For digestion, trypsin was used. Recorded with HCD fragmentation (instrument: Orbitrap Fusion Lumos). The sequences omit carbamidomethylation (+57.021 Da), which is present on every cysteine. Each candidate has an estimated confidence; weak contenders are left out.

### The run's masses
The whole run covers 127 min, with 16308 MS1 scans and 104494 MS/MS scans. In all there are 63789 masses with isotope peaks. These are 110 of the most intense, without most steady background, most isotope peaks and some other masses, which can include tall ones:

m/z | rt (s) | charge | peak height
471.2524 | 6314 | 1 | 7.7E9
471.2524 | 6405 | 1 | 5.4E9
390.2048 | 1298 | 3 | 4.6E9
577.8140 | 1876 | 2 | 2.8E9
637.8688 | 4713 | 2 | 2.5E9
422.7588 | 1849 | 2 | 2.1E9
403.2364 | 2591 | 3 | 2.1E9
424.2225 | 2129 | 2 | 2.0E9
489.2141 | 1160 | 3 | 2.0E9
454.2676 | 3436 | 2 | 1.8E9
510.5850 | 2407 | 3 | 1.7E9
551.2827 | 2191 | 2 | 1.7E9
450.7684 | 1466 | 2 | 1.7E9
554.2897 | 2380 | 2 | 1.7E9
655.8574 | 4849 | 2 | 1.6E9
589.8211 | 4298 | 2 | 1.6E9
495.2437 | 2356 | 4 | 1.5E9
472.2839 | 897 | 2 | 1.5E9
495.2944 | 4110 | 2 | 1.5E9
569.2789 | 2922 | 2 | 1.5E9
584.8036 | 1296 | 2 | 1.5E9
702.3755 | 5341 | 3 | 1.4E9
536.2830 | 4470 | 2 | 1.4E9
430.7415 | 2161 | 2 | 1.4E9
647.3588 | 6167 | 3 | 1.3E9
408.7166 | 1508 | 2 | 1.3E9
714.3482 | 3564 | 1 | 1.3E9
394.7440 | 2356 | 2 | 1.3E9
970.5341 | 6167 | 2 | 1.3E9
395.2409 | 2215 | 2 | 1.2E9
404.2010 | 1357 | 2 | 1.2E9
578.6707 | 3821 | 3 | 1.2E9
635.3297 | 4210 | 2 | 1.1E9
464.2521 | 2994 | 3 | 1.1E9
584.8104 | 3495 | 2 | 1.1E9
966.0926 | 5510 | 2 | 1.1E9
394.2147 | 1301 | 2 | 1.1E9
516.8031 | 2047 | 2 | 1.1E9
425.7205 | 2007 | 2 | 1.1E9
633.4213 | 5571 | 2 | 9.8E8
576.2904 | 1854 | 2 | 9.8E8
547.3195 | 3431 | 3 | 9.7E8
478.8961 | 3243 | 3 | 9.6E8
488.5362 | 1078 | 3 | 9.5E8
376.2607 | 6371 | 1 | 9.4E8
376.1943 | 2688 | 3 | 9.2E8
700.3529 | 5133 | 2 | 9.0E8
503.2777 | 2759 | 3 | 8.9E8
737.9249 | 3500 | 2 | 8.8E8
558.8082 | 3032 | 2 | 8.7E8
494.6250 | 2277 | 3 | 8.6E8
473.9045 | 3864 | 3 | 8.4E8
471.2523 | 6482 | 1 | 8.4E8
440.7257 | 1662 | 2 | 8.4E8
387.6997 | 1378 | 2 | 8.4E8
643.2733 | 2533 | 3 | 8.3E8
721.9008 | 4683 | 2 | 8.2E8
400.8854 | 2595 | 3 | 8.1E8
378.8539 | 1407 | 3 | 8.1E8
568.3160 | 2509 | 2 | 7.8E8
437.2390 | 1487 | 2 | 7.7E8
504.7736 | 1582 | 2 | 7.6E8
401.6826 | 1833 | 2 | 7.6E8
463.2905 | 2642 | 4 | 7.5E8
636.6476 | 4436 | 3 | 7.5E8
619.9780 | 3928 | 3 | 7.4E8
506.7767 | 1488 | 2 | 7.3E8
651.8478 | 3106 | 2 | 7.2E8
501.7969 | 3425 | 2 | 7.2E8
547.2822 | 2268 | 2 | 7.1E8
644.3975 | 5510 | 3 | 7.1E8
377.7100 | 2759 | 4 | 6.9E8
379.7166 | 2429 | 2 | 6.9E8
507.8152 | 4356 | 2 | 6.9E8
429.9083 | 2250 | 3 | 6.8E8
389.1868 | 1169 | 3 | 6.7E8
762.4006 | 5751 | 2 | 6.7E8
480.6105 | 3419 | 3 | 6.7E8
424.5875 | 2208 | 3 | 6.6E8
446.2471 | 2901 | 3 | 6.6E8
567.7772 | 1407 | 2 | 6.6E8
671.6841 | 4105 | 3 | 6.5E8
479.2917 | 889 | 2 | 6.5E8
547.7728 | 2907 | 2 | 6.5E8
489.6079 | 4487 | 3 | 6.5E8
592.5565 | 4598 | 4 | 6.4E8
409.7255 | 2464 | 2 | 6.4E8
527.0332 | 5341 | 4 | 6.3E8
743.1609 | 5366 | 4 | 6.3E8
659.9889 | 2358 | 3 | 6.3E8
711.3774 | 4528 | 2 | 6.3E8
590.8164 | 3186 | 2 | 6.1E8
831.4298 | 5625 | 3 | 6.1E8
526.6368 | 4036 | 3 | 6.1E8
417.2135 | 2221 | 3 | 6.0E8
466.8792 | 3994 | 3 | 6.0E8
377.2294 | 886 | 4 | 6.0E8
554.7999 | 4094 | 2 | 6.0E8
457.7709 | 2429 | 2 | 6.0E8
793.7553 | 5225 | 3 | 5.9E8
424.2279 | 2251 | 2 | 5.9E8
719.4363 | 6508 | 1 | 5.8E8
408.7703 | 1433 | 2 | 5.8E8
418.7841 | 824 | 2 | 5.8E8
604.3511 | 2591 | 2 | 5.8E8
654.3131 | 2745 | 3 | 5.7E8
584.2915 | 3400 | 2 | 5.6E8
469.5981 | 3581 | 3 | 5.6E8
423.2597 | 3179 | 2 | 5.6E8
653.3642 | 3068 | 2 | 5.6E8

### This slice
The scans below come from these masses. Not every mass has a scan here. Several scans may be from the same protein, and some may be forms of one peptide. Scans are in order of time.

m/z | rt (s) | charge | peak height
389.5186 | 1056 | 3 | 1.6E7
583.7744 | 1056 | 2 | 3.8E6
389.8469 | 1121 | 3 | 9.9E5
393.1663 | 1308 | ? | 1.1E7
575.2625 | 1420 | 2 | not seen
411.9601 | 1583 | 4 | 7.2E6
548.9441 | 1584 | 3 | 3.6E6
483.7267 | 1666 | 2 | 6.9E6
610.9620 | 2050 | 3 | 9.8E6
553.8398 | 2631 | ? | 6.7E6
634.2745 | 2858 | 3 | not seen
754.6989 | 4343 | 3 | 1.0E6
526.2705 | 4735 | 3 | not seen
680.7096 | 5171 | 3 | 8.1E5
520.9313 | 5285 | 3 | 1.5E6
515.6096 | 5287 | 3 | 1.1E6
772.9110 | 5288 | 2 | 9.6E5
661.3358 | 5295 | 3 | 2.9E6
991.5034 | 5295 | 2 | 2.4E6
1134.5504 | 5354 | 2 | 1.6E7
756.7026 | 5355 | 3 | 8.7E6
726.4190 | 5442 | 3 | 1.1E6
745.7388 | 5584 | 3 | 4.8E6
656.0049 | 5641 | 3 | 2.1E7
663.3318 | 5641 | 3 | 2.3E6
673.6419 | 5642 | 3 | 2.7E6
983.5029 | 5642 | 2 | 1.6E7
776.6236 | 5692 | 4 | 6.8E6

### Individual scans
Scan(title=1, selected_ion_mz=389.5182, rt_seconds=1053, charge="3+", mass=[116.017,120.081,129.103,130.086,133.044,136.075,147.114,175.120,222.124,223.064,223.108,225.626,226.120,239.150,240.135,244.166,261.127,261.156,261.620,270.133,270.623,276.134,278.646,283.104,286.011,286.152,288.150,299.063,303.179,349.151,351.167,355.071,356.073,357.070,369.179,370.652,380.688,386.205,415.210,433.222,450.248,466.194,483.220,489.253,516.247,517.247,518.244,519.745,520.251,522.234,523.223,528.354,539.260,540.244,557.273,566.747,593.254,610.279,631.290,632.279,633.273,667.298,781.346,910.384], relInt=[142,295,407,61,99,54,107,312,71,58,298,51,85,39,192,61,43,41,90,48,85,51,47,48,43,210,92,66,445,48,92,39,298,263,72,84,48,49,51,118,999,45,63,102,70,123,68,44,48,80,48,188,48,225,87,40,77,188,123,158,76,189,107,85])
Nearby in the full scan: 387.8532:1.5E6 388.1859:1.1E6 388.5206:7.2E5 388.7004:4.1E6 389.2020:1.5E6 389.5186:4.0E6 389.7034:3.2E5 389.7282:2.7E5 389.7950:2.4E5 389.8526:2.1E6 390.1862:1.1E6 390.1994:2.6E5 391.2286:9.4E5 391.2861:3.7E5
Peak identities:
175.120 → y1 +R
303.179 → y2 +Q
450.248 → y3 +F
225.626 → y3++
610.279 → y4 +C
667.298 → y5 +G
781.346 → y6 +N
910.384 → y7 +E
519.745 → y8++ +K
386.205 → b3 +QKE
557.273 → b5 +NG
286.152 → y2-NH3
433.222 → y3-NH3
593.254 → y4-NH3
239.150 → b2-H2O
240.135 → b2-NH3
369.179 → b3-NH3
483.220 → b4-NH3
539.260 → b5-H2O
540.244 → b5-NH3
270.133 → b5-H2O++
270.623 → b5-NH3++
276.134 → internal FQ
120.081 → immonium F
133.044 → immonium C(cam)
520.251 → y8++ isotope
Match: QKENGCFQR
How sure: high
Other contenders: none

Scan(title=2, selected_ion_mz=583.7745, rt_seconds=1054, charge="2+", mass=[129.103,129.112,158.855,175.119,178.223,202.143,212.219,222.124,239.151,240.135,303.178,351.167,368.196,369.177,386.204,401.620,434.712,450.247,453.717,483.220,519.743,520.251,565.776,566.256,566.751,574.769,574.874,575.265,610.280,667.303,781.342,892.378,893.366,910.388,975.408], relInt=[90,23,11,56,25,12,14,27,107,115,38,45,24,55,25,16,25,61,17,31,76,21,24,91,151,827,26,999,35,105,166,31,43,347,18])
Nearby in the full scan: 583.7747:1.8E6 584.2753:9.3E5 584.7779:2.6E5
The same neutral mass as scan 1, in a different charge state and at about the same time. Recurring here: that scan's y1, y2, y3, y4, y5, y6, y7 and y8++.
Peak identities:
175.119 → y1 +R
303.178 → y2 +Q
450.247 → y3 +F
610.280 → y4 +C
667.303 → y5 +G
781.342 → y6 +N
910.388 → y7 +E
519.743 → y8++ +K
386.204 → b3 +QKE
892.378 → y7-H2O
893.366 → y7-NH3
239.151 → b2-H2O
240.135 → b2-NH3
368.196 → b3-H2O
369.177 → b3-NH3
483.220 → b4-NH3
975.408 → b8-NH3
574.769 → precursor-H2O++
575.265 → precursor-NH3++
Match: QKENGCFQR
How sure: high
Other contenders: none

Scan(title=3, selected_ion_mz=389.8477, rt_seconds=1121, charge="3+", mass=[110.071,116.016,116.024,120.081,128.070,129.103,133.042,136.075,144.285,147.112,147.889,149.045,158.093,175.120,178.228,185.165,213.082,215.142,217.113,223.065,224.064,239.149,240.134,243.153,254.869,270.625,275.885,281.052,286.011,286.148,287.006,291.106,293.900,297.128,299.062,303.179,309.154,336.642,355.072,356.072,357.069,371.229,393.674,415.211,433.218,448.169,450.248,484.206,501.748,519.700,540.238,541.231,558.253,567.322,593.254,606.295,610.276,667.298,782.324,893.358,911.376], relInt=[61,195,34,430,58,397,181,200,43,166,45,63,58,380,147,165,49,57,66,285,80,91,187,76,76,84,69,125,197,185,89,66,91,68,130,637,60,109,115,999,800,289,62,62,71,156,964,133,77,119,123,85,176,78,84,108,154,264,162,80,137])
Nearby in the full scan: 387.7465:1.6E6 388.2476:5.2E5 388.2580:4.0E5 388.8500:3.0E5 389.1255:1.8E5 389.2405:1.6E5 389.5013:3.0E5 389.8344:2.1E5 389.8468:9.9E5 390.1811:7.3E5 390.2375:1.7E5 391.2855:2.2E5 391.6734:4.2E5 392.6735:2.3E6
Against scan 2, this peptide measures about 0.99 Da heavier. The peaks in common include scan 2's y1, y2, y3, y4 and y5. Moved by the same mass: that scan's y6 to 782.324, y7 to 911.376.
Peak identities:
175.120 → y1 +R
303.179 → y2 +Q
450.248 → y3 +F
610.276 → y4 +C
667.298 → y5 +G
782.324 → y6 +N(+0.98)
911.376 → y7 +E
558.253 → b5
158.093 → y1-NH3
286.148 → y2-NH3
433.218 → y3-NH3
217.113 → y3-NH3++
593.254 → y4-NH3
297.128 → y4-NH3++
893.358 → y7-H2O
239.149 → b2-H2O
240.134 → b2-NH3
120.081 → b2-H2O++
484.206 → b4-NH3
540.238 → b5-H2O
541.231 → b5-NH3
270.625 → b5-H2O++
133.042 → immonium C(cam)
Match: QKEN(+0.98)GCFQR
How sure: high
Other contenders: none

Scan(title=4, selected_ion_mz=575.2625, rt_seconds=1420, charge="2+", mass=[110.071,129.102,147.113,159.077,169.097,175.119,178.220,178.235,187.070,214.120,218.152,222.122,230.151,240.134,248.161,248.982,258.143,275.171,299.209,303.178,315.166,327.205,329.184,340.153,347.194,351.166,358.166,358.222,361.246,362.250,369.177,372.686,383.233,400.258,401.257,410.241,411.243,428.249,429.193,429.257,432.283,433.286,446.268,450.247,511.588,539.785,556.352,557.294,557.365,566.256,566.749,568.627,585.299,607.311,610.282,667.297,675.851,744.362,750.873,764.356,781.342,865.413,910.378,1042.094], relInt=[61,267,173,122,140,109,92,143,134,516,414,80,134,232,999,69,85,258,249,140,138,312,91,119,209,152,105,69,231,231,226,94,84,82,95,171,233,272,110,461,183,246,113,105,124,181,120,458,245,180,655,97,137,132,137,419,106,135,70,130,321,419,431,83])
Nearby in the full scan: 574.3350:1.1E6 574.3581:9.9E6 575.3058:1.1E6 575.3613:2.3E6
Relative to scan 1, the neutral mass is about 17.02 Da lighter. The peaks in common include that scan's y1, y2, y3, y4, y5, y6 and y7. Moved by the same mass: that scan's b3 to 369.177.
Peak identities:
175.119 → y1 +R
303.178 → y2 +Q
450.247 → y3 +F
610.282 → y4 +C
667.297 → y5 +G
781.342 → y6 +N
910.378 → y7 +E
240.134 → b2 +(-17.03)-QK
369.177 → b3 +E
222.122 → b2-H2O
351.166 → b3-H2O
566.256 → precursor-H2O++
566.749 → precursor-NH3++
Match: (-17.03)-QKENGCFQR
How sure: high
Other contenders: none

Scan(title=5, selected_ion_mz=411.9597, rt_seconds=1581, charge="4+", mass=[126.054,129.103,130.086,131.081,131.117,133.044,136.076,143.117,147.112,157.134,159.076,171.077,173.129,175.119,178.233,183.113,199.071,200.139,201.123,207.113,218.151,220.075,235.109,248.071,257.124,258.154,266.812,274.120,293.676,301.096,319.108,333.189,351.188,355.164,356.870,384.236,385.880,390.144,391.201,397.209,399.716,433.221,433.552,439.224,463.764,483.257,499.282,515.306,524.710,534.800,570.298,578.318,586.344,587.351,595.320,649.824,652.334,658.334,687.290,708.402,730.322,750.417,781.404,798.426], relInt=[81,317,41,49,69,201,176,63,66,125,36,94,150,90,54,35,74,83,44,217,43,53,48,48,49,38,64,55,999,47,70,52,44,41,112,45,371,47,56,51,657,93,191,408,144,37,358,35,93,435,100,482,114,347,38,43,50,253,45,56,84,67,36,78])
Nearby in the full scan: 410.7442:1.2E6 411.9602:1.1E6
Peak identities:
175.119 → y1 +R
515.306 → y4 +PSR
258.154 → y4++
586.344 → y5 +A
293.676 → y5++
351.188 → y6++ +D
798.426 → y7 +P
399.716 → y7++
266.812 → y7+++
463.764 → y8++ +K
499.282 → y9++ +A
333.189 → y9+++
534.800 → y10++ +A
356.870 → y10+++
578.318 → y11++ +S
385.880 → y11+++
658.334 → y12++ +C
439.224 → y12+++
781.404 → y7-NH3
391.201 → y7-NH3++
649.824 → y12-NH3++
199.071 → b2-H2O
131.081 → internal SA-CO
159.076 → internal SA
173.129 → internal SL-CO
183.113 → internal SL-H2O
200.139 → internal AK
201.123 → internal SL
220.075 → internal CS-CO
248.071 → internal CS
274.120 → internal LC
301.096 → internal CSA-H2O
319.108 → internal CSA
390.144 → internal CSAA
133.044 → immonium C(cam)
Match: ESLCSAAKPDAPSRR
How sure: high
Other contenders: none

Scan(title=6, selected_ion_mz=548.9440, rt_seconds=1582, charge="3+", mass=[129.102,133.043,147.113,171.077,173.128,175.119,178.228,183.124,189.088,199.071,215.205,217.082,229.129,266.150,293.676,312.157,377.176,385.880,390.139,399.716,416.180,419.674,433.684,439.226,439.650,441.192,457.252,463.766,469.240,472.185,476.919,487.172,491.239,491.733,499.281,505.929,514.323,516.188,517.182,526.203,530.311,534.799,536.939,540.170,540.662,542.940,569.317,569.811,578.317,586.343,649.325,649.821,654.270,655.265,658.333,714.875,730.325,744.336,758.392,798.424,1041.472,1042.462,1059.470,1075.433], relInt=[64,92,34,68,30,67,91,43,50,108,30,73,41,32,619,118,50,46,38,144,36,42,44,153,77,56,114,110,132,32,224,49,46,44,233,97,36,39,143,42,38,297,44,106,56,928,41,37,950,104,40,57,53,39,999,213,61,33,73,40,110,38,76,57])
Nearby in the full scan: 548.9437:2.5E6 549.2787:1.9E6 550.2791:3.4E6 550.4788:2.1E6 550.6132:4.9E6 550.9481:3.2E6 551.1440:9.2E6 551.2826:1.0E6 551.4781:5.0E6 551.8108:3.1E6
The same neutral mass as scan 5, at another charge and at about the same time. Recurring here: scan 5's y7, y7++, y8++, y9++, y10++, y11++, y12++ and y12+++.
Peak identities:
175.119 → y1 +R
586.343 → y5
293.676 → y5++
798.424 → y7 +PD
399.716 → y7++
463.766 → y8++ +K
499.281 → y9++ +A
534.799 → y10++ +A
578.317 → y11++ +S
658.333 → y12++ +C
439.226 → y12+++
714.875 → y13++ +L
476.919 → y13+++
758.392 → y14++ +S
505.929 → y14+++
217.082 → b2 +ES
1059.470 → b10
569.317 → y5-NH3
649.325 → y12-H2O++
649.821 → y12-NH3++
199.071 → b2-H2O
312.157 → b3-H2O
472.185 → b4-H2O
1041.472 → b10-H2O
1042.462 → b10-NH3
189.088 → a2
542.940 → precursor-H2O+++
133.043 → immonium C(cam)
Match: ESLCSAAKPDAPSRR
How sure: high
Other contenders: none

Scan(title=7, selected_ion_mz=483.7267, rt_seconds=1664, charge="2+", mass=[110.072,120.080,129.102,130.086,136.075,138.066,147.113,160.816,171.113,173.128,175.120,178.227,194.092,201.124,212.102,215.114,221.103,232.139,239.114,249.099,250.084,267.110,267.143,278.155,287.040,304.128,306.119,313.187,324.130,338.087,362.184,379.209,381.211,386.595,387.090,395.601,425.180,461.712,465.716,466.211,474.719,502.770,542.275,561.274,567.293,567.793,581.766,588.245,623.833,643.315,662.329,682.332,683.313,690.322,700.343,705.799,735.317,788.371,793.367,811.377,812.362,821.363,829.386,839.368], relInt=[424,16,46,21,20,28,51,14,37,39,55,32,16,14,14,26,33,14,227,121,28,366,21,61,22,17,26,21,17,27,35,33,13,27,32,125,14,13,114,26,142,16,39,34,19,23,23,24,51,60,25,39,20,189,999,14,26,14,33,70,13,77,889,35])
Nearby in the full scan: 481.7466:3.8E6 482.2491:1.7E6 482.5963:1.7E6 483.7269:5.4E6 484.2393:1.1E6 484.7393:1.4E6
Peak identities:
175.120 → y1 +R
232.139 → y2 +G
379.209 → y3 +F
542.275 → y4 +Y
643.315 → y5 +T
700.343 → y6 +G
829.386 → y7 +E
267.110 → b2 +HE
324.130 → b3 +G
425.180 → b4 +T
588.245 → b5 +Y
735.317 → b6 +F
215.114 → y2-NH3
362.184 → y3-NH3
682.332 → y6-H2O
683.313 → y6-NH3
811.377 → y7-H2O
812.362 → y7-NH3
249.099 → b2-H2O
306.119 → b3-H2O
239.114 → a2
474.719 → precursor-H2O++
110.072 → immonium H
120.080 → immonium F
136.075 → immonium Y
Match: HEGTYFGR
How sure: high
Other contenders: none

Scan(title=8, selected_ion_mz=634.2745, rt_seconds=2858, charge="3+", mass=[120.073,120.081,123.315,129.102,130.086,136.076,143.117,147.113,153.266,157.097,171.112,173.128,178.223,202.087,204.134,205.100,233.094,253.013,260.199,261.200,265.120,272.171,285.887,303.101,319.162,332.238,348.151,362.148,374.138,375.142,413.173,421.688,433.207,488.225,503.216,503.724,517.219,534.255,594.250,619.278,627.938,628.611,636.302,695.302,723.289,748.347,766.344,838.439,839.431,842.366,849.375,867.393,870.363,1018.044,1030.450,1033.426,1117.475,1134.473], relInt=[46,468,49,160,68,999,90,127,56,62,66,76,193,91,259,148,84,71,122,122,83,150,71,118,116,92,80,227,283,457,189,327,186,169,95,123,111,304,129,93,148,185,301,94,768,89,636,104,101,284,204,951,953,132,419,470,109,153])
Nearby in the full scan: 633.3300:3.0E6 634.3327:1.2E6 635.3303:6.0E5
Peak identities:
147.113 → y1 +K
204.134 → y2 +G
319.162 → y3 +D
433.207 → y4 +N
534.255 → y5 +T
766.344 → y7 +MT
867.393 → y8 +T
1030.450 → y9 +Y
594.250 → b4
723.289 → b5 +E
362.148 → b5++
870.363 → b6 +F
1033.426 → b7 +Y
517.219 → b7++
1134.473 → b8 +T
129.102 → y1-H2O
130.086 → y1-NH3
849.375 → y8-H2O
842.366 → a6
627.938 → precursor-H2O+++
265.120 → internal YT
120.081 → immonium F
136.076 → immonium Y
Match: YRCNEFYTMTTNDGK picked at isotope +1
How sure: high
Other contenders: none

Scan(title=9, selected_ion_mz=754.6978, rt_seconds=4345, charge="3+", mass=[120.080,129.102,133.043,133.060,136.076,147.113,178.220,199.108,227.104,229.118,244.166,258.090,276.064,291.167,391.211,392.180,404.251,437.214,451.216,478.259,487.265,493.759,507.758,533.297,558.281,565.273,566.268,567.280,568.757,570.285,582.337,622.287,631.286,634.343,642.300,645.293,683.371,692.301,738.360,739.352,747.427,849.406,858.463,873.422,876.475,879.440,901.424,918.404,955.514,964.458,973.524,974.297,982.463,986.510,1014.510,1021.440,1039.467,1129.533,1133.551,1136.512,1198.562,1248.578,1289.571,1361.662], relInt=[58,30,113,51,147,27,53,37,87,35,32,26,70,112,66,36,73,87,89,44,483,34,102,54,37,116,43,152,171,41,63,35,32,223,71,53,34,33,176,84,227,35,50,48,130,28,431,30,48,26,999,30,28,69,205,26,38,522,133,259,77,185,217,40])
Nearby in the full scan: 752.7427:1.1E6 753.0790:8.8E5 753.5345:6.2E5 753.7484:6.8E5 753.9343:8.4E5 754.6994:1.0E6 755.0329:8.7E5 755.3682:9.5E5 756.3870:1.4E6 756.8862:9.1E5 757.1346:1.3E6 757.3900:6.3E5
Peak identities:
147.113 → y1 +K
291.167 → y3 +GS
404.251 → y4 +I
533.297 → y5 +E
634.343 → y6 +T
747.427 → y7 +L
876.475 → y8 +E
973.524 → y9 +P
487.265 → y9++
1133.551 → y10 +C
567.280 → y10++
1248.578 → y11 +D
1361.662 → y12 +L
391.211 → b3 +FSR
738.360 → b6 +PSY
901.424 → b7 +Y
451.216 → b7++
1014.510 → b8 +L
507.758 → b8++
1129.533 → b9 +D
565.273 → b9++
1289.571 → b10 +C
645.293 → b10++
129.102 → y1-H2O
858.463 → y8-H2O
955.514 → y9-H2O
478.259 → y9-H2O++
558.281 → y10-H2O++
986.510 → a8
199.108 → internal PE-CO
227.104 → internal PE
229.118 → internal LD
258.090 → internal CP
276.064 → internal DC
392.180 → internal YLD
120.080 → immonium F
133.043 → immonium C(cam)
136.076 → immonium Y
Match: FSRPSYYLDCPELTEIGSK
How sure: high
Other contenders: none

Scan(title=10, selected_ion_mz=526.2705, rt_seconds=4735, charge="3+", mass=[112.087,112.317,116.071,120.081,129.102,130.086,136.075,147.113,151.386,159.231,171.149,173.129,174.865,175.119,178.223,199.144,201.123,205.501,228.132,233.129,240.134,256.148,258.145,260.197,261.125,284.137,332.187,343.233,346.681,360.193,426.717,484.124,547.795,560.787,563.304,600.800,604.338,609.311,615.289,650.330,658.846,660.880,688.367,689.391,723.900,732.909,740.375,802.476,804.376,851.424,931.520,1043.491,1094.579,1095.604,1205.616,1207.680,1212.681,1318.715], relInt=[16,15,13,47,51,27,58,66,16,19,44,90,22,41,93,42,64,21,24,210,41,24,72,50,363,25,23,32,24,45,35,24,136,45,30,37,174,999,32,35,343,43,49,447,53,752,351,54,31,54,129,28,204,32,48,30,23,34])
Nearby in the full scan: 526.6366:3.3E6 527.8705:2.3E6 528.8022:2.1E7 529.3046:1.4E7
Peak identities:
175.119 → y1 +R
563.304 → y4 +TMR
346.681 → y5++ +E
560.787 → y8++ +WIE
609.311 → y9++ +P
658.846 → y10++ +V
740.375 → y11++ +Y
261.125 → b2 +PY
360.193 → b3 +V
804.376 → y6-NH3
600.800 → y9-NH3++
650.330 → y10-NH3++
233.129 → a2
112.087 → immonium R-NH3
136.075 → immonium Y
Match: PYVPWIEETMRR
How sure: high
Other contenders: none

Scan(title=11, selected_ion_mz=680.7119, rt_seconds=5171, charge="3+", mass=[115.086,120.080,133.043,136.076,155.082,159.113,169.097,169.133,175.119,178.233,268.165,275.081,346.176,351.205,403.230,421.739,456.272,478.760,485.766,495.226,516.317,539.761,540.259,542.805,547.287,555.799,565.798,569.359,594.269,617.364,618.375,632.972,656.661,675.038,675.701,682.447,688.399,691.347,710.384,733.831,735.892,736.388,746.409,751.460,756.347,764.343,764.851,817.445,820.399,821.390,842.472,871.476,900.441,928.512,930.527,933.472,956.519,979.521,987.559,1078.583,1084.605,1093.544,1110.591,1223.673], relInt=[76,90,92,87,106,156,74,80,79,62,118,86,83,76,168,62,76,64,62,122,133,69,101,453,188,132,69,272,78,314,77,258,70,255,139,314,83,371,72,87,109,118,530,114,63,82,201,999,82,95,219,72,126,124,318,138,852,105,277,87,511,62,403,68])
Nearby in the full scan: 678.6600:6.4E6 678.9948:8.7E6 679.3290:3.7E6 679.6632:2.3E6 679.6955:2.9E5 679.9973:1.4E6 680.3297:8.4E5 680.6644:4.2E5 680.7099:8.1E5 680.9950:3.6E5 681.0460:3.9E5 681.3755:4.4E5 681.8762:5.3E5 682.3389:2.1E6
Peak identities:
175.119 → y1 +R
403.230 → y3 +VE
516.317 → y4 +I
617.364 → y5 +T
746.409 → y6 +E
817.445 → y7 +A
930.527 → y8 +L
987.559 → y9 +G
1084.605 → y10 +P
542.805 → y10++
736.388 → y13++ +LCN
456.272 → b3 +RWL
569.359 → b4 +L
682.447 → b5 +L
842.472 → b6 +C
421.739 → b6++
956.519 → b7 +N
478.760 → b7++
1110.591 → b9 +PG
555.799 → b9++
1223.673 → b10 +L
485.766 → y9-NH3++
547.287 → b9-NH3++
675.038 → precursor-NH3+++
155.082 → internal PG
268.165 → internal PGL
275.081 → internal CN
133.043 → immonium C(cam)
Match: RWLLLCNPGLAETIVER
How sure: high
Other contenders: none

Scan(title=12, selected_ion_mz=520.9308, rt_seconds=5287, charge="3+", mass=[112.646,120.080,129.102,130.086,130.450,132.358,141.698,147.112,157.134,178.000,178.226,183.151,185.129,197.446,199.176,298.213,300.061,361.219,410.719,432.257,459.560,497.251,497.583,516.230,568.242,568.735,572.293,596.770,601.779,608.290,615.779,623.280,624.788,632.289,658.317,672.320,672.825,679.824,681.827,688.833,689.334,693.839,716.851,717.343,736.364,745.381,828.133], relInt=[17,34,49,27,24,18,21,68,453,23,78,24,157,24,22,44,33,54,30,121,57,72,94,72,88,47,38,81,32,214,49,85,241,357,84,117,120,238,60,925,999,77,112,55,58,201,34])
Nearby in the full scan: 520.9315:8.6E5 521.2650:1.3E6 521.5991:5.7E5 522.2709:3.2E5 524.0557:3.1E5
Peak identities: nothing assigned
Match: no reliable match

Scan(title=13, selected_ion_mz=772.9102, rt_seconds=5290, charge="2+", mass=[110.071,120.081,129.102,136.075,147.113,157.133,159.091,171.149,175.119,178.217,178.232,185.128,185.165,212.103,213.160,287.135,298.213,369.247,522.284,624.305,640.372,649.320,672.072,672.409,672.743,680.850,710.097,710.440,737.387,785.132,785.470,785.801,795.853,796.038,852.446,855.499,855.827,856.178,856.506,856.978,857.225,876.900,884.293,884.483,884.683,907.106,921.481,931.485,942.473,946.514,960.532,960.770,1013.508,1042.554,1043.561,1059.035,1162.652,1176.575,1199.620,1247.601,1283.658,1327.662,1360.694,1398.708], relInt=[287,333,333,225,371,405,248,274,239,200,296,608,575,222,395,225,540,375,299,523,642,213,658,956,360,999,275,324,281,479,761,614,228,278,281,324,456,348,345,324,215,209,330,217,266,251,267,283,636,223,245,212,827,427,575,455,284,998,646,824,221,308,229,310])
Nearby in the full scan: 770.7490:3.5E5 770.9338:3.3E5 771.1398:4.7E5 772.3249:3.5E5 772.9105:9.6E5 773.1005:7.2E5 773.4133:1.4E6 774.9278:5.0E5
Peak identities:
147.113 → y1 +K
942.473 → y9
1013.508 → y10 +A
1176.575 → y11 +Y
1247.601 → y12 +A
624.305 → y12++
1360.694 → y13 +L
680.850 → y13++
737.387 → y14++ +L
185.128 → b2 +AL
298.213 → b3 +L
369.247 → b4 +A
1199.620 → b12
1327.662 → b13 +Q
1398.708 → b14 +A
129.102 → y1-H2O
157.133 → a2
120.081 → immonium F
136.075 → immonium Y
Match: ALLAYAFALAGDQAK, carrying a sodium ion in place of a proton (+21.982 Da) at an undetermined site
How sure: fairly high
Other contenders: none

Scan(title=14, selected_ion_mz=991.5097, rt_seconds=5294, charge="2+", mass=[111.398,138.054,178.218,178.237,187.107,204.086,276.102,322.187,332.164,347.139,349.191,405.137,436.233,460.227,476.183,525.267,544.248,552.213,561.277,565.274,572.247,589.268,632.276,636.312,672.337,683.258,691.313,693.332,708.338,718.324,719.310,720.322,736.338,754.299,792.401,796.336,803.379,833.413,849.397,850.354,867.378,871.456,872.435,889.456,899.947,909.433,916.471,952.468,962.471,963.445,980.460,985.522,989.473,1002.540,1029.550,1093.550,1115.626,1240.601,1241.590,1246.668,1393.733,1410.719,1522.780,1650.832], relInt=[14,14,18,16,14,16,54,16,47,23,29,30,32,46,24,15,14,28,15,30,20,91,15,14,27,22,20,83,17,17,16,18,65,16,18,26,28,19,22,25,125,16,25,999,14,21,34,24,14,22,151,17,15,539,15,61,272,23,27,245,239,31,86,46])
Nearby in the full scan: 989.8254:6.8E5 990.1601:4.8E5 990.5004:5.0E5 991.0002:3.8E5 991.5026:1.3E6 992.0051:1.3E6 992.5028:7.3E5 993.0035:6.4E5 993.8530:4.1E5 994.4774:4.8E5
Peak identities:
322.187 → y2 +FR
436.233 → y3 +N
565.274 → y4 +E
636.312 → y5 +A
693.332 → y6 +G
792.401 → y7 +V
889.456 → y8 +P
1002.540 → y9 +L
1115.626 → y10 +I
1246.668 → y11 +M
1393.733 → y12 +F
1522.780 → y13 +E
1650.832 → y14 +Q
332.164 → b3 +LAM(+15.99)
460.227 → b4 +Q
589.268 → b5 +E
736.338 → b6 +F
867.378 → b7 +M
980.460 → b8 +I
1093.550 → b9 +L
871.456 → y8-H2O
872.435 → y8-NH3
985.522 → y9-NH3
525.267 → b5-CH4SO
572.247 → b5-NH3
672.337 → b6-CH4SO
718.324 → b6-H2O
719.310 → b6-NH3
803.379 → b7-CH4SO
850.354 → b7-NH3
963.445 → b8-NH3
1029.550 → b9-CH4SO
708.338 → a6
952.468 → a8
276.102 → internal M(+15.99)Q
347.139 → internal AM(+15.99)Q
476.183 → internal AM(+15.99)QE
552.213 → internal M(+15.99)QEF
Match: LAM(+15.99)QEFMILPVGAENFR
How sure: fairly high
Other contenders: none

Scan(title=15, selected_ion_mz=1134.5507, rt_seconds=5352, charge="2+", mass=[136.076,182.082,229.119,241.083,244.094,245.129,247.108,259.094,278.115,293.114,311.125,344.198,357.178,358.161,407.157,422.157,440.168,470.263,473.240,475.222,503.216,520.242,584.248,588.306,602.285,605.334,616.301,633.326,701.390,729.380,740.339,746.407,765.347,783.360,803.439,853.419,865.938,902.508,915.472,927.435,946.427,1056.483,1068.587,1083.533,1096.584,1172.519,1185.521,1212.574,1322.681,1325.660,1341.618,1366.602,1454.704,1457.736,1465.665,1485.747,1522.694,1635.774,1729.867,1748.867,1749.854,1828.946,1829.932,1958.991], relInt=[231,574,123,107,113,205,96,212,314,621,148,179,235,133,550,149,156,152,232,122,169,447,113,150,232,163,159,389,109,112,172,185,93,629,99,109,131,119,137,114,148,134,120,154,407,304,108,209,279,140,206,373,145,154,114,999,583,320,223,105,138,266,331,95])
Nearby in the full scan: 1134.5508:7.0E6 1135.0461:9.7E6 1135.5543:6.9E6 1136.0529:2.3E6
Peak identities:
182.082 → y1 +Y
311.125 → y2 +E
440.168 → y3 +E
783.360 → y6 +PFV
946.427 → y7 +Y
1172.519 → y9 +PE
1366.602 → y11 +GH
1465.665 → y12 +V
1522.694 → y13 +G
1635.774 → y14 +L
1748.867 → y15 +L
278.115 → b2 +YN
407.157 → b3 +E
520.242 → b4 +L
633.326 → b5 +L
746.407 → b6 +L
803.439 → b7 +G
902.508 → b8 +V
1096.584 → b10 +GH
1322.681 → b12 +PE
1485.747 → b13 +Y
1729.867 → b15 +PF
1828.946 → b16 +V
293.114 → y2-H2O
422.157 → y3-H2O
765.347 → y6-H2O
865.938 → y15-H2O++
503.216 → b4-NH3
616.301 → b5-NH3
729.380 → b6-NH3
605.334 → a5
1068.587 → a10
229.119 → internal VE
241.083 → internal EE-H2O
244.094 → internal NE
245.129 → internal PF
259.094 → internal EE
344.198 → internal PFV
357.178 → internal NEL
358.161 → internal VEE
470.263 → internal NELL
473.240 → internal PFVE
602.285 → internal PFVEE
136.076 → immonium Y
Match: YNELLLGVGHPEYPFVEEY
How sure: high
Other contenders: none

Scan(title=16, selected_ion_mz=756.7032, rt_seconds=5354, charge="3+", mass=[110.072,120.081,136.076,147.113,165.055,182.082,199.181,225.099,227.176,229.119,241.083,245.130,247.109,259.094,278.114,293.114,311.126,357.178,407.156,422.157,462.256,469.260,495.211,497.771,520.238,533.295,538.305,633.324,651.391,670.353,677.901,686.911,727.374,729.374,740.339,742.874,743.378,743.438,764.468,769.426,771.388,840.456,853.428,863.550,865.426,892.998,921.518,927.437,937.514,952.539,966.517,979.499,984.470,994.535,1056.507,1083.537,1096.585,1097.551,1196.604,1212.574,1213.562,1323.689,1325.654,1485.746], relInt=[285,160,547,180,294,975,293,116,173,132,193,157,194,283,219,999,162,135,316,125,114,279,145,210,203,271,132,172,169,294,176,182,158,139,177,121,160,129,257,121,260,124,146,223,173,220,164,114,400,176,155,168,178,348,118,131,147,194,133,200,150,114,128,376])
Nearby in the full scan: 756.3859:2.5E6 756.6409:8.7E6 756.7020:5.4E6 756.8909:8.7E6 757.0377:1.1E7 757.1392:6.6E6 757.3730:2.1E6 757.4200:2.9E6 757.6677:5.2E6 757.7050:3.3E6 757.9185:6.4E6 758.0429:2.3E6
The same neutral mass as scan 15, in a different charge state and at about the same time. Shared peaks include scan 15's b2, b3, b4, b5, b10, b13, y1 and y2.
Peak identities:
182.082 → y1 +Y
311.126 → y2 +E
278.114 → b2 +YN
407.156 → b3 +E
520.238 → b4 +L
633.324 → b5 +L
1096.585 → b10
1485.746 → b13 +PEY
743.378 → b13++
865.426 → b15++ +PF
979.499 → b17++ +VE
293.114 → y2-H2O
422.157 → y3-H2O
729.374 → b6-NH3
357.178 → internal NEL
110.072 → immonium H
120.081 → immonium F
136.076 → immonium Y
Match: YNELLLGVGHPEYPFVEEY
How sure: high
Other contenders: none

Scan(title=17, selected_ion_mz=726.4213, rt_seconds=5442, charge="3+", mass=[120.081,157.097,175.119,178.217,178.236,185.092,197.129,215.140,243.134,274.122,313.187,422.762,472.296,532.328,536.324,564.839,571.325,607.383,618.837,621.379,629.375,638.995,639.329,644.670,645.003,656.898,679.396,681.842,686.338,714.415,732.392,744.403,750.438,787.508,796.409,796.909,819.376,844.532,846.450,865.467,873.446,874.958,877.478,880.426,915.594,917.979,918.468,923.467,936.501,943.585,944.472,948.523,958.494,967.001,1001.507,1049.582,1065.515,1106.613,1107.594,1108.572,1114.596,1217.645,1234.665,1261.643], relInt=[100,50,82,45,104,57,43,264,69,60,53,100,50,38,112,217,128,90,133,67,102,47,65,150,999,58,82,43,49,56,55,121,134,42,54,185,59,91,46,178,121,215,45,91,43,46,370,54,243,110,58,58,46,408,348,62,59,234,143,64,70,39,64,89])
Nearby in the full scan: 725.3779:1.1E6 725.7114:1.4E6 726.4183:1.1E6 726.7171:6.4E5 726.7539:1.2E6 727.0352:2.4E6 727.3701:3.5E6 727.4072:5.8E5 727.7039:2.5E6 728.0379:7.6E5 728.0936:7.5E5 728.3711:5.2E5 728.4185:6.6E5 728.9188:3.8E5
Peak identities:
175.119 → y1 +R
532.328 → y4 +ILM
679.396 → y5 +F
750.438 → y6 +A
865.467 → y7 +D
936.501 → y8 +A
1049.582 → y9 +L
1106.613 → y10 +G
1234.665 → y11 +Q
422.762 → b8++
943.585 → b9 +V
472.296 → b9++
536.324 → b10++ +Q
564.839 → b11++ +G
621.379 → b12++ +L
656.898 → b13++ +A
714.415 → b14++ +D
1217.645 → y11-NH3
915.594 → a9
120.081 → immonium F
Match: LHRPIGIGVQGLADAFILMR
How sure: high
Other contenders: none

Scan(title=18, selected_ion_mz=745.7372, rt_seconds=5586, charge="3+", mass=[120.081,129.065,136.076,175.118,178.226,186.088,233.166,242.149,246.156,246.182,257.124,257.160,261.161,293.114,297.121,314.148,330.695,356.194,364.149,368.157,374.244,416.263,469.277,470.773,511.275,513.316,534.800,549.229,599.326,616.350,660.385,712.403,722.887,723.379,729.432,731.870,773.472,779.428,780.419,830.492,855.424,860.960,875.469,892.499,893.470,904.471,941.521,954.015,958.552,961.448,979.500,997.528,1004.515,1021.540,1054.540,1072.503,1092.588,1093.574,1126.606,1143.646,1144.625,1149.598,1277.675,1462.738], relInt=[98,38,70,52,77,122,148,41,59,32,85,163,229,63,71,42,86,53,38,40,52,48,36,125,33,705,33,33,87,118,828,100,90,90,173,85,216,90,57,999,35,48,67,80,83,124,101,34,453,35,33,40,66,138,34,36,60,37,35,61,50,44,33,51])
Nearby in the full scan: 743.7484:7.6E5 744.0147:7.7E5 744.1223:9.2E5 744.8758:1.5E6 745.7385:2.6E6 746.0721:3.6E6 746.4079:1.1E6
Peak identities:
175.118 → y1 +R
246.156 → y2 +A
416.263 → y4 +GL
513.316 → y5 +P
257.160 → y5++
660.385 → y6 +F
330.695 → y6++
773.472 → y7 +I
830.492 → y8 +G
958.552 → y9 +Q
1143.646 → y11 +GQ
261.161 → b2 +LF
374.244 → b3 +I
616.350 → b5 +QN
729.432 → b6 +L
892.499 → b7 +Y
1021.540 → b8 +E
1092.588 → b9 +A
1149.598 → b10 +G
1277.675 → b11 +Q
1462.738 → b13 +QG
941.521 → y9-NH3
1126.606 → y11-NH3
979.500 → y18-NH3++
599.326 → b5-NH3
712.403 → b6-NH3
875.469 → b7-NH3
1004.515 → b8-NH3
233.166 → a2
129.065 → internal AG
186.088 → internal GQ
242.149 → internal IQ
257.124 → internal QQ
293.114 → internal YE
314.148 → internal GQQ
356.194 → internal IQN
469.277 → internal IQNL
120.081 → immonium F
136.076 → immonium Y
Match: LFIQNLYEAGQQGIFPGLAR
How sure: high
Other contenders: none

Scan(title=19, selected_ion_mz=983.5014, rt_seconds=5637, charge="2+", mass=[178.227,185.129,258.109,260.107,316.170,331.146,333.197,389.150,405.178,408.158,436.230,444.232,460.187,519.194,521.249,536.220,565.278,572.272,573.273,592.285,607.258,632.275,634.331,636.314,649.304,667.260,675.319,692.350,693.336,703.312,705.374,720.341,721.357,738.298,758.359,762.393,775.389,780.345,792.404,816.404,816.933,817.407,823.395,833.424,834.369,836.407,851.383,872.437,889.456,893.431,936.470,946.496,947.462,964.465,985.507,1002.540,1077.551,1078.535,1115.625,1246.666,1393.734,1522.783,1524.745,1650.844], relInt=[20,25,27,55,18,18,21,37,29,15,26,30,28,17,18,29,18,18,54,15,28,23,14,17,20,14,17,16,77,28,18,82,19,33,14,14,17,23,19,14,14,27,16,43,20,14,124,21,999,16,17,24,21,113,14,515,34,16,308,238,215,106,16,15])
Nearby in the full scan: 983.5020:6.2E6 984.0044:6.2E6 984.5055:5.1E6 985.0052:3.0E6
Against scan 14, this peptide measures about 16.02 Da lighter. Shared peaks include that scan's y7, y8, y9, y10, y11, y12, y13 and y14. Moved by the same mass: that scan's b8 to 964.465, b9 to 1077.551.
Peak identities:
436.230 → y3 +NFR
565.278 → y4 +E
636.314 → y5 +A
693.336 → y6 +G
792.404 → y7 +V
889.456 → y8 +P
1002.540 → y9 +L
1115.625 → y10 +I
1246.666 → y11 +M
1393.734 → y12 +F
1522.783 → y13 +E
1650.844 → y14 +Q
185.129 → b2 +LA
316.170 → b3 +M
444.232 → b4 +Q
573.273 → b5 +E
720.341 → b6 +F
851.383 → b7 +M
964.465 → b8 +I
1077.551 → b9 +L
675.319 → y6-H2O
872.437 → y8-NH3
985.507 → y9-NH3
817.407 → y14-NH3++
703.312 → b6-NH3
692.350 → a6
936.470 → a8
258.109 → internal QE
260.107 → internal MQ
331.146 → internal AMQ
389.150 → internal MQE
405.178 → internal QEF
408.158 → internal EFM
460.187 → internal AMQE
521.249 → internal EFMI
536.220 → internal MQEF
Match: LAMQEFMILPVGAENFR
How sure: high
Other contenders: none

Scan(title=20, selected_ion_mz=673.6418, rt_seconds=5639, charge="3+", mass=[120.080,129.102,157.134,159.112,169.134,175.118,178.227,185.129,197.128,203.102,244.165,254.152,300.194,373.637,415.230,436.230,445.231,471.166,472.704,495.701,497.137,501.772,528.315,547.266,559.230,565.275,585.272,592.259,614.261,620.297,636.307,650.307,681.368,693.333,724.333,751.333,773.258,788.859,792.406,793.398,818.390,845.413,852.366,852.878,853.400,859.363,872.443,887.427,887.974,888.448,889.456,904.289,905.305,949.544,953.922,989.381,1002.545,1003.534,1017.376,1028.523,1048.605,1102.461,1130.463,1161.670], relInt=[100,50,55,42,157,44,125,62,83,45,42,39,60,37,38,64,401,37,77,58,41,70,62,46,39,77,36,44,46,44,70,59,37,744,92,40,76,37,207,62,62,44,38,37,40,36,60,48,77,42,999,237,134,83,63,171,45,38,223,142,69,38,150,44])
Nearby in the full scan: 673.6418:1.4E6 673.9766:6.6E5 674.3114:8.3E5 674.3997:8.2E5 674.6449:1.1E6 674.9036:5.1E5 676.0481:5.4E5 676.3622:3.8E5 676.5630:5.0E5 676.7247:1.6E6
Relative to scan 19, the neutral mass is about 52.92 Da heavier. The peaks in common include that scan's b2, y3, y4, y5, y6, y7, y8 and y9. Moved by the same mass: that scan's b6 to 773.258, b7 to 904.289, b8 to 1017.376, b9 to 1130.463.
Peak identities:
175.118 → y1 +R
436.230 → y3 +NF
565.275 → y4 +E
636.307 → y5 +A
693.333 → y6 +G
792.406 → y7 +V
889.456 → y8 +P
445.231 → y8++
1002.545 → y9 +L
501.772 → y9++
852.366 → y14++
185.129 → b2 +LA
773.258 → b6
904.289 → b7 +M
1017.376 → b8 +I
1130.463 → b9 +L
547.266 → y4-H2O
157.134 → a2
989.381 → a8
1102.461 → a9
169.134 → internal PV-CO
197.128 → internal PV
254.152 → internal PVG
120.080 → immonium F
Match: LAMQEFMILPVGAENFR with an iron(III) ion in place of three protons (+52.911 Da); the site is not settled
How sure: fairly high
Other contenders: none

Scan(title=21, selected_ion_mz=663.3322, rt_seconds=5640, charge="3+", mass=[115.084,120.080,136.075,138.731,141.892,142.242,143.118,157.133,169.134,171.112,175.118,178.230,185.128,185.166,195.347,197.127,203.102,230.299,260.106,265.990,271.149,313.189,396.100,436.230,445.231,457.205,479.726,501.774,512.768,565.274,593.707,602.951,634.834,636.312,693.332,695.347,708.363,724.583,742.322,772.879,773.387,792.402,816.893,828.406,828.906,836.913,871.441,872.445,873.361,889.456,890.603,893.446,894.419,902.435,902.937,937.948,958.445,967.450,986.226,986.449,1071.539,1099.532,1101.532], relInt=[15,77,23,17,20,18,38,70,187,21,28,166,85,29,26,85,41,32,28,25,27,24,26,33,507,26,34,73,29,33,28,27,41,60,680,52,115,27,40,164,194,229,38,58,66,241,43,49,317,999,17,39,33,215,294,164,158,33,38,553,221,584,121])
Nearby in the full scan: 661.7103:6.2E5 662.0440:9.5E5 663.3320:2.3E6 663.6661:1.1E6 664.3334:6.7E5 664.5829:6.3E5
Compared with scan 19, the neutral mass is about 21.99 Da heavier. Shared peaks include that scan's b2, y3, y4, y5, y6, y7 and y8. Shifted by that mass: that scan's b6 to 742.322, b7 to 873.361, b8 to 986.449, b9 to 1099.532.
Peak identities:
175.118 → y1 +R
436.230 → y3 +NF
565.274 → y4 +E
636.312 → y5 +A
693.332 → y6 +G
792.402 → y7 +V
889.456 → y8 +P
445.231 → y8++
501.774 → y9++ +L
772.879 → y13++
836.913 → y14++ +Q
902.435 → y15++ +M
937.948 → y16++ +A
185.128 → b2 +LA
742.322 → b6
873.361 → b7 +M
986.449 → b8 +I
1099.532 → b9 +L
871.441 → y8-H2O
828.406 → y14-NH3++
157.133 → a2
1071.539 → a9
169.134 → internal PV-CO
197.127 → internal PV
260.106 → internal MQ
120.080 → immonium F
773.387 → y13++ isotope
828.906 → y14-NH3++ isotope
902.937 → y15++ isotope
Match: LAMQEFMILPVGAENFR, carrying a sodium ion in place of a proton (+21.982 Da) at an undetermined site
How sure: fairly high
Other contenders: none

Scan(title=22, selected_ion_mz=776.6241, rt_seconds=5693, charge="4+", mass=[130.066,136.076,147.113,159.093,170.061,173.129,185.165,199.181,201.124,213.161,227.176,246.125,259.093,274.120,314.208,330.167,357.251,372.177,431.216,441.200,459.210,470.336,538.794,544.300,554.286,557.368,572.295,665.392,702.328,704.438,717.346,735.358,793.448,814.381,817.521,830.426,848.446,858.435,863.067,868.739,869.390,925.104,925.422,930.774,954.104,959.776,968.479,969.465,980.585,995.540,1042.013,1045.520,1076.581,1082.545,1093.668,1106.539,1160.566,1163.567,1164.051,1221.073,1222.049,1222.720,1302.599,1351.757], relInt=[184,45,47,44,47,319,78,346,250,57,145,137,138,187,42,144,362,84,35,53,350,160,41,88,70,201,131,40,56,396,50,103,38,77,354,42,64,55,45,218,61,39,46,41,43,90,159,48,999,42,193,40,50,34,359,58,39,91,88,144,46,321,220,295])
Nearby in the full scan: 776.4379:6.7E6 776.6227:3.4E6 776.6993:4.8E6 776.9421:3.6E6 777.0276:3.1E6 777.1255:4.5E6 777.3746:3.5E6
Peak identities:
702.328 → y6
1045.520 → y9 +LMV
858.435 → y15++
968.479 → y17++ +GY
1042.013 → y18++ +F
1106.539 → y19++ +E
1163.567 → y20++ +N
1221.073 → y21++ +D
814.381 → y21+++
1302.599 → y22++ +Y
868.739 → y22+++
930.774 → y23+++ +W
959.776 → y24+++ +S
227.176 → b2 +LI
314.208 → b3 +S
199.181 → a2
136.076 → immonium Y
159.093 → immonium W
Match: LISWYDNEFGYSNRVVDLMVHMASKE
How sure: fairly high
Other contenders: none
Likely also present: SLEEIYLFSLPIK [z=2] - y1 147.113, b2 201.124, b3 330.167, y3 357.251, b4 459.210, y4 470.336, y5 557.368, b5 572.295, y6 704.438, b6 735.358, y7 817.521, b7 848.446, y8 980.585, b9 1082.545, y9 1093.668, y10 1222.720, y11 1351.757

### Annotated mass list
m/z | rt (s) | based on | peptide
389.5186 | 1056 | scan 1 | QKENGCFQR
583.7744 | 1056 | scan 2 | QKENGCFQR
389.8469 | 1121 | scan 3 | QKEN(+0.98)GCFQR
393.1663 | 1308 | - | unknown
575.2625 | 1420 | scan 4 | (-17.03)-QKENGCFQR
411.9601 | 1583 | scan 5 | ESLCSAAKPDAPSRR
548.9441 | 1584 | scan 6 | ESLCSAAKPDAPSRR
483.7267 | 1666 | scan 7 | HEGTYFGR
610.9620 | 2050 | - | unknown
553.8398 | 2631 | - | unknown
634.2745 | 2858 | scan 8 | YRCNEFYTMTTNDGK picked at isotope +1
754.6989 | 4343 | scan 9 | FSRPSYYLDCPELTEIGSK
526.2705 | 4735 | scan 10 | PYVPWIEETMRR
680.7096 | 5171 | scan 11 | RWLLLCNPGLAETIVER
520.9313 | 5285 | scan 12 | unknown
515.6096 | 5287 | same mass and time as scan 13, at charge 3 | ALLAYAFALAGDQAK with a sodium ion in place of a proton (+21.982 Da) (unlocalised)
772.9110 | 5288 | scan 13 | ALLAYAFALAGDQAK with a sodium ion in place of a proton (+21.982 Da); the site is not settled
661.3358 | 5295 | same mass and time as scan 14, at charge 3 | LAM(+15.99)QEFMILPVGAENFR
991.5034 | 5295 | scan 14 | LAM(+15.99)QEFMILPVGAENFR
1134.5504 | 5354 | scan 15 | YNELLLGVGHPEYPFVEEY
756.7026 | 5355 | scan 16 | YNELLLGVGHPEYPFVEEY
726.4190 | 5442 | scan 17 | LHRPIGIGVQGLADAFILMR
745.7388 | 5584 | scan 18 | LFIQNLYEAGQQGIFPGLAR
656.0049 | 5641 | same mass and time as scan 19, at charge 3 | LAMQEFMILPVGAENFR
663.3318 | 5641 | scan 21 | LAMQEFMILPVGAENFR plus a sodium ion in place of a proton (+21.982 Da), site not determined
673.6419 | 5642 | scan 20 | LAMQEFMILPVGAENFR plus an iron(III) ion in place of three protons (+52.911 Da), site not determined
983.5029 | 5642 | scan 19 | LAMQEFMILPVGAENFR
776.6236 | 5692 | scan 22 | LISWYDNEFGYSNRVVDLMVHMASKE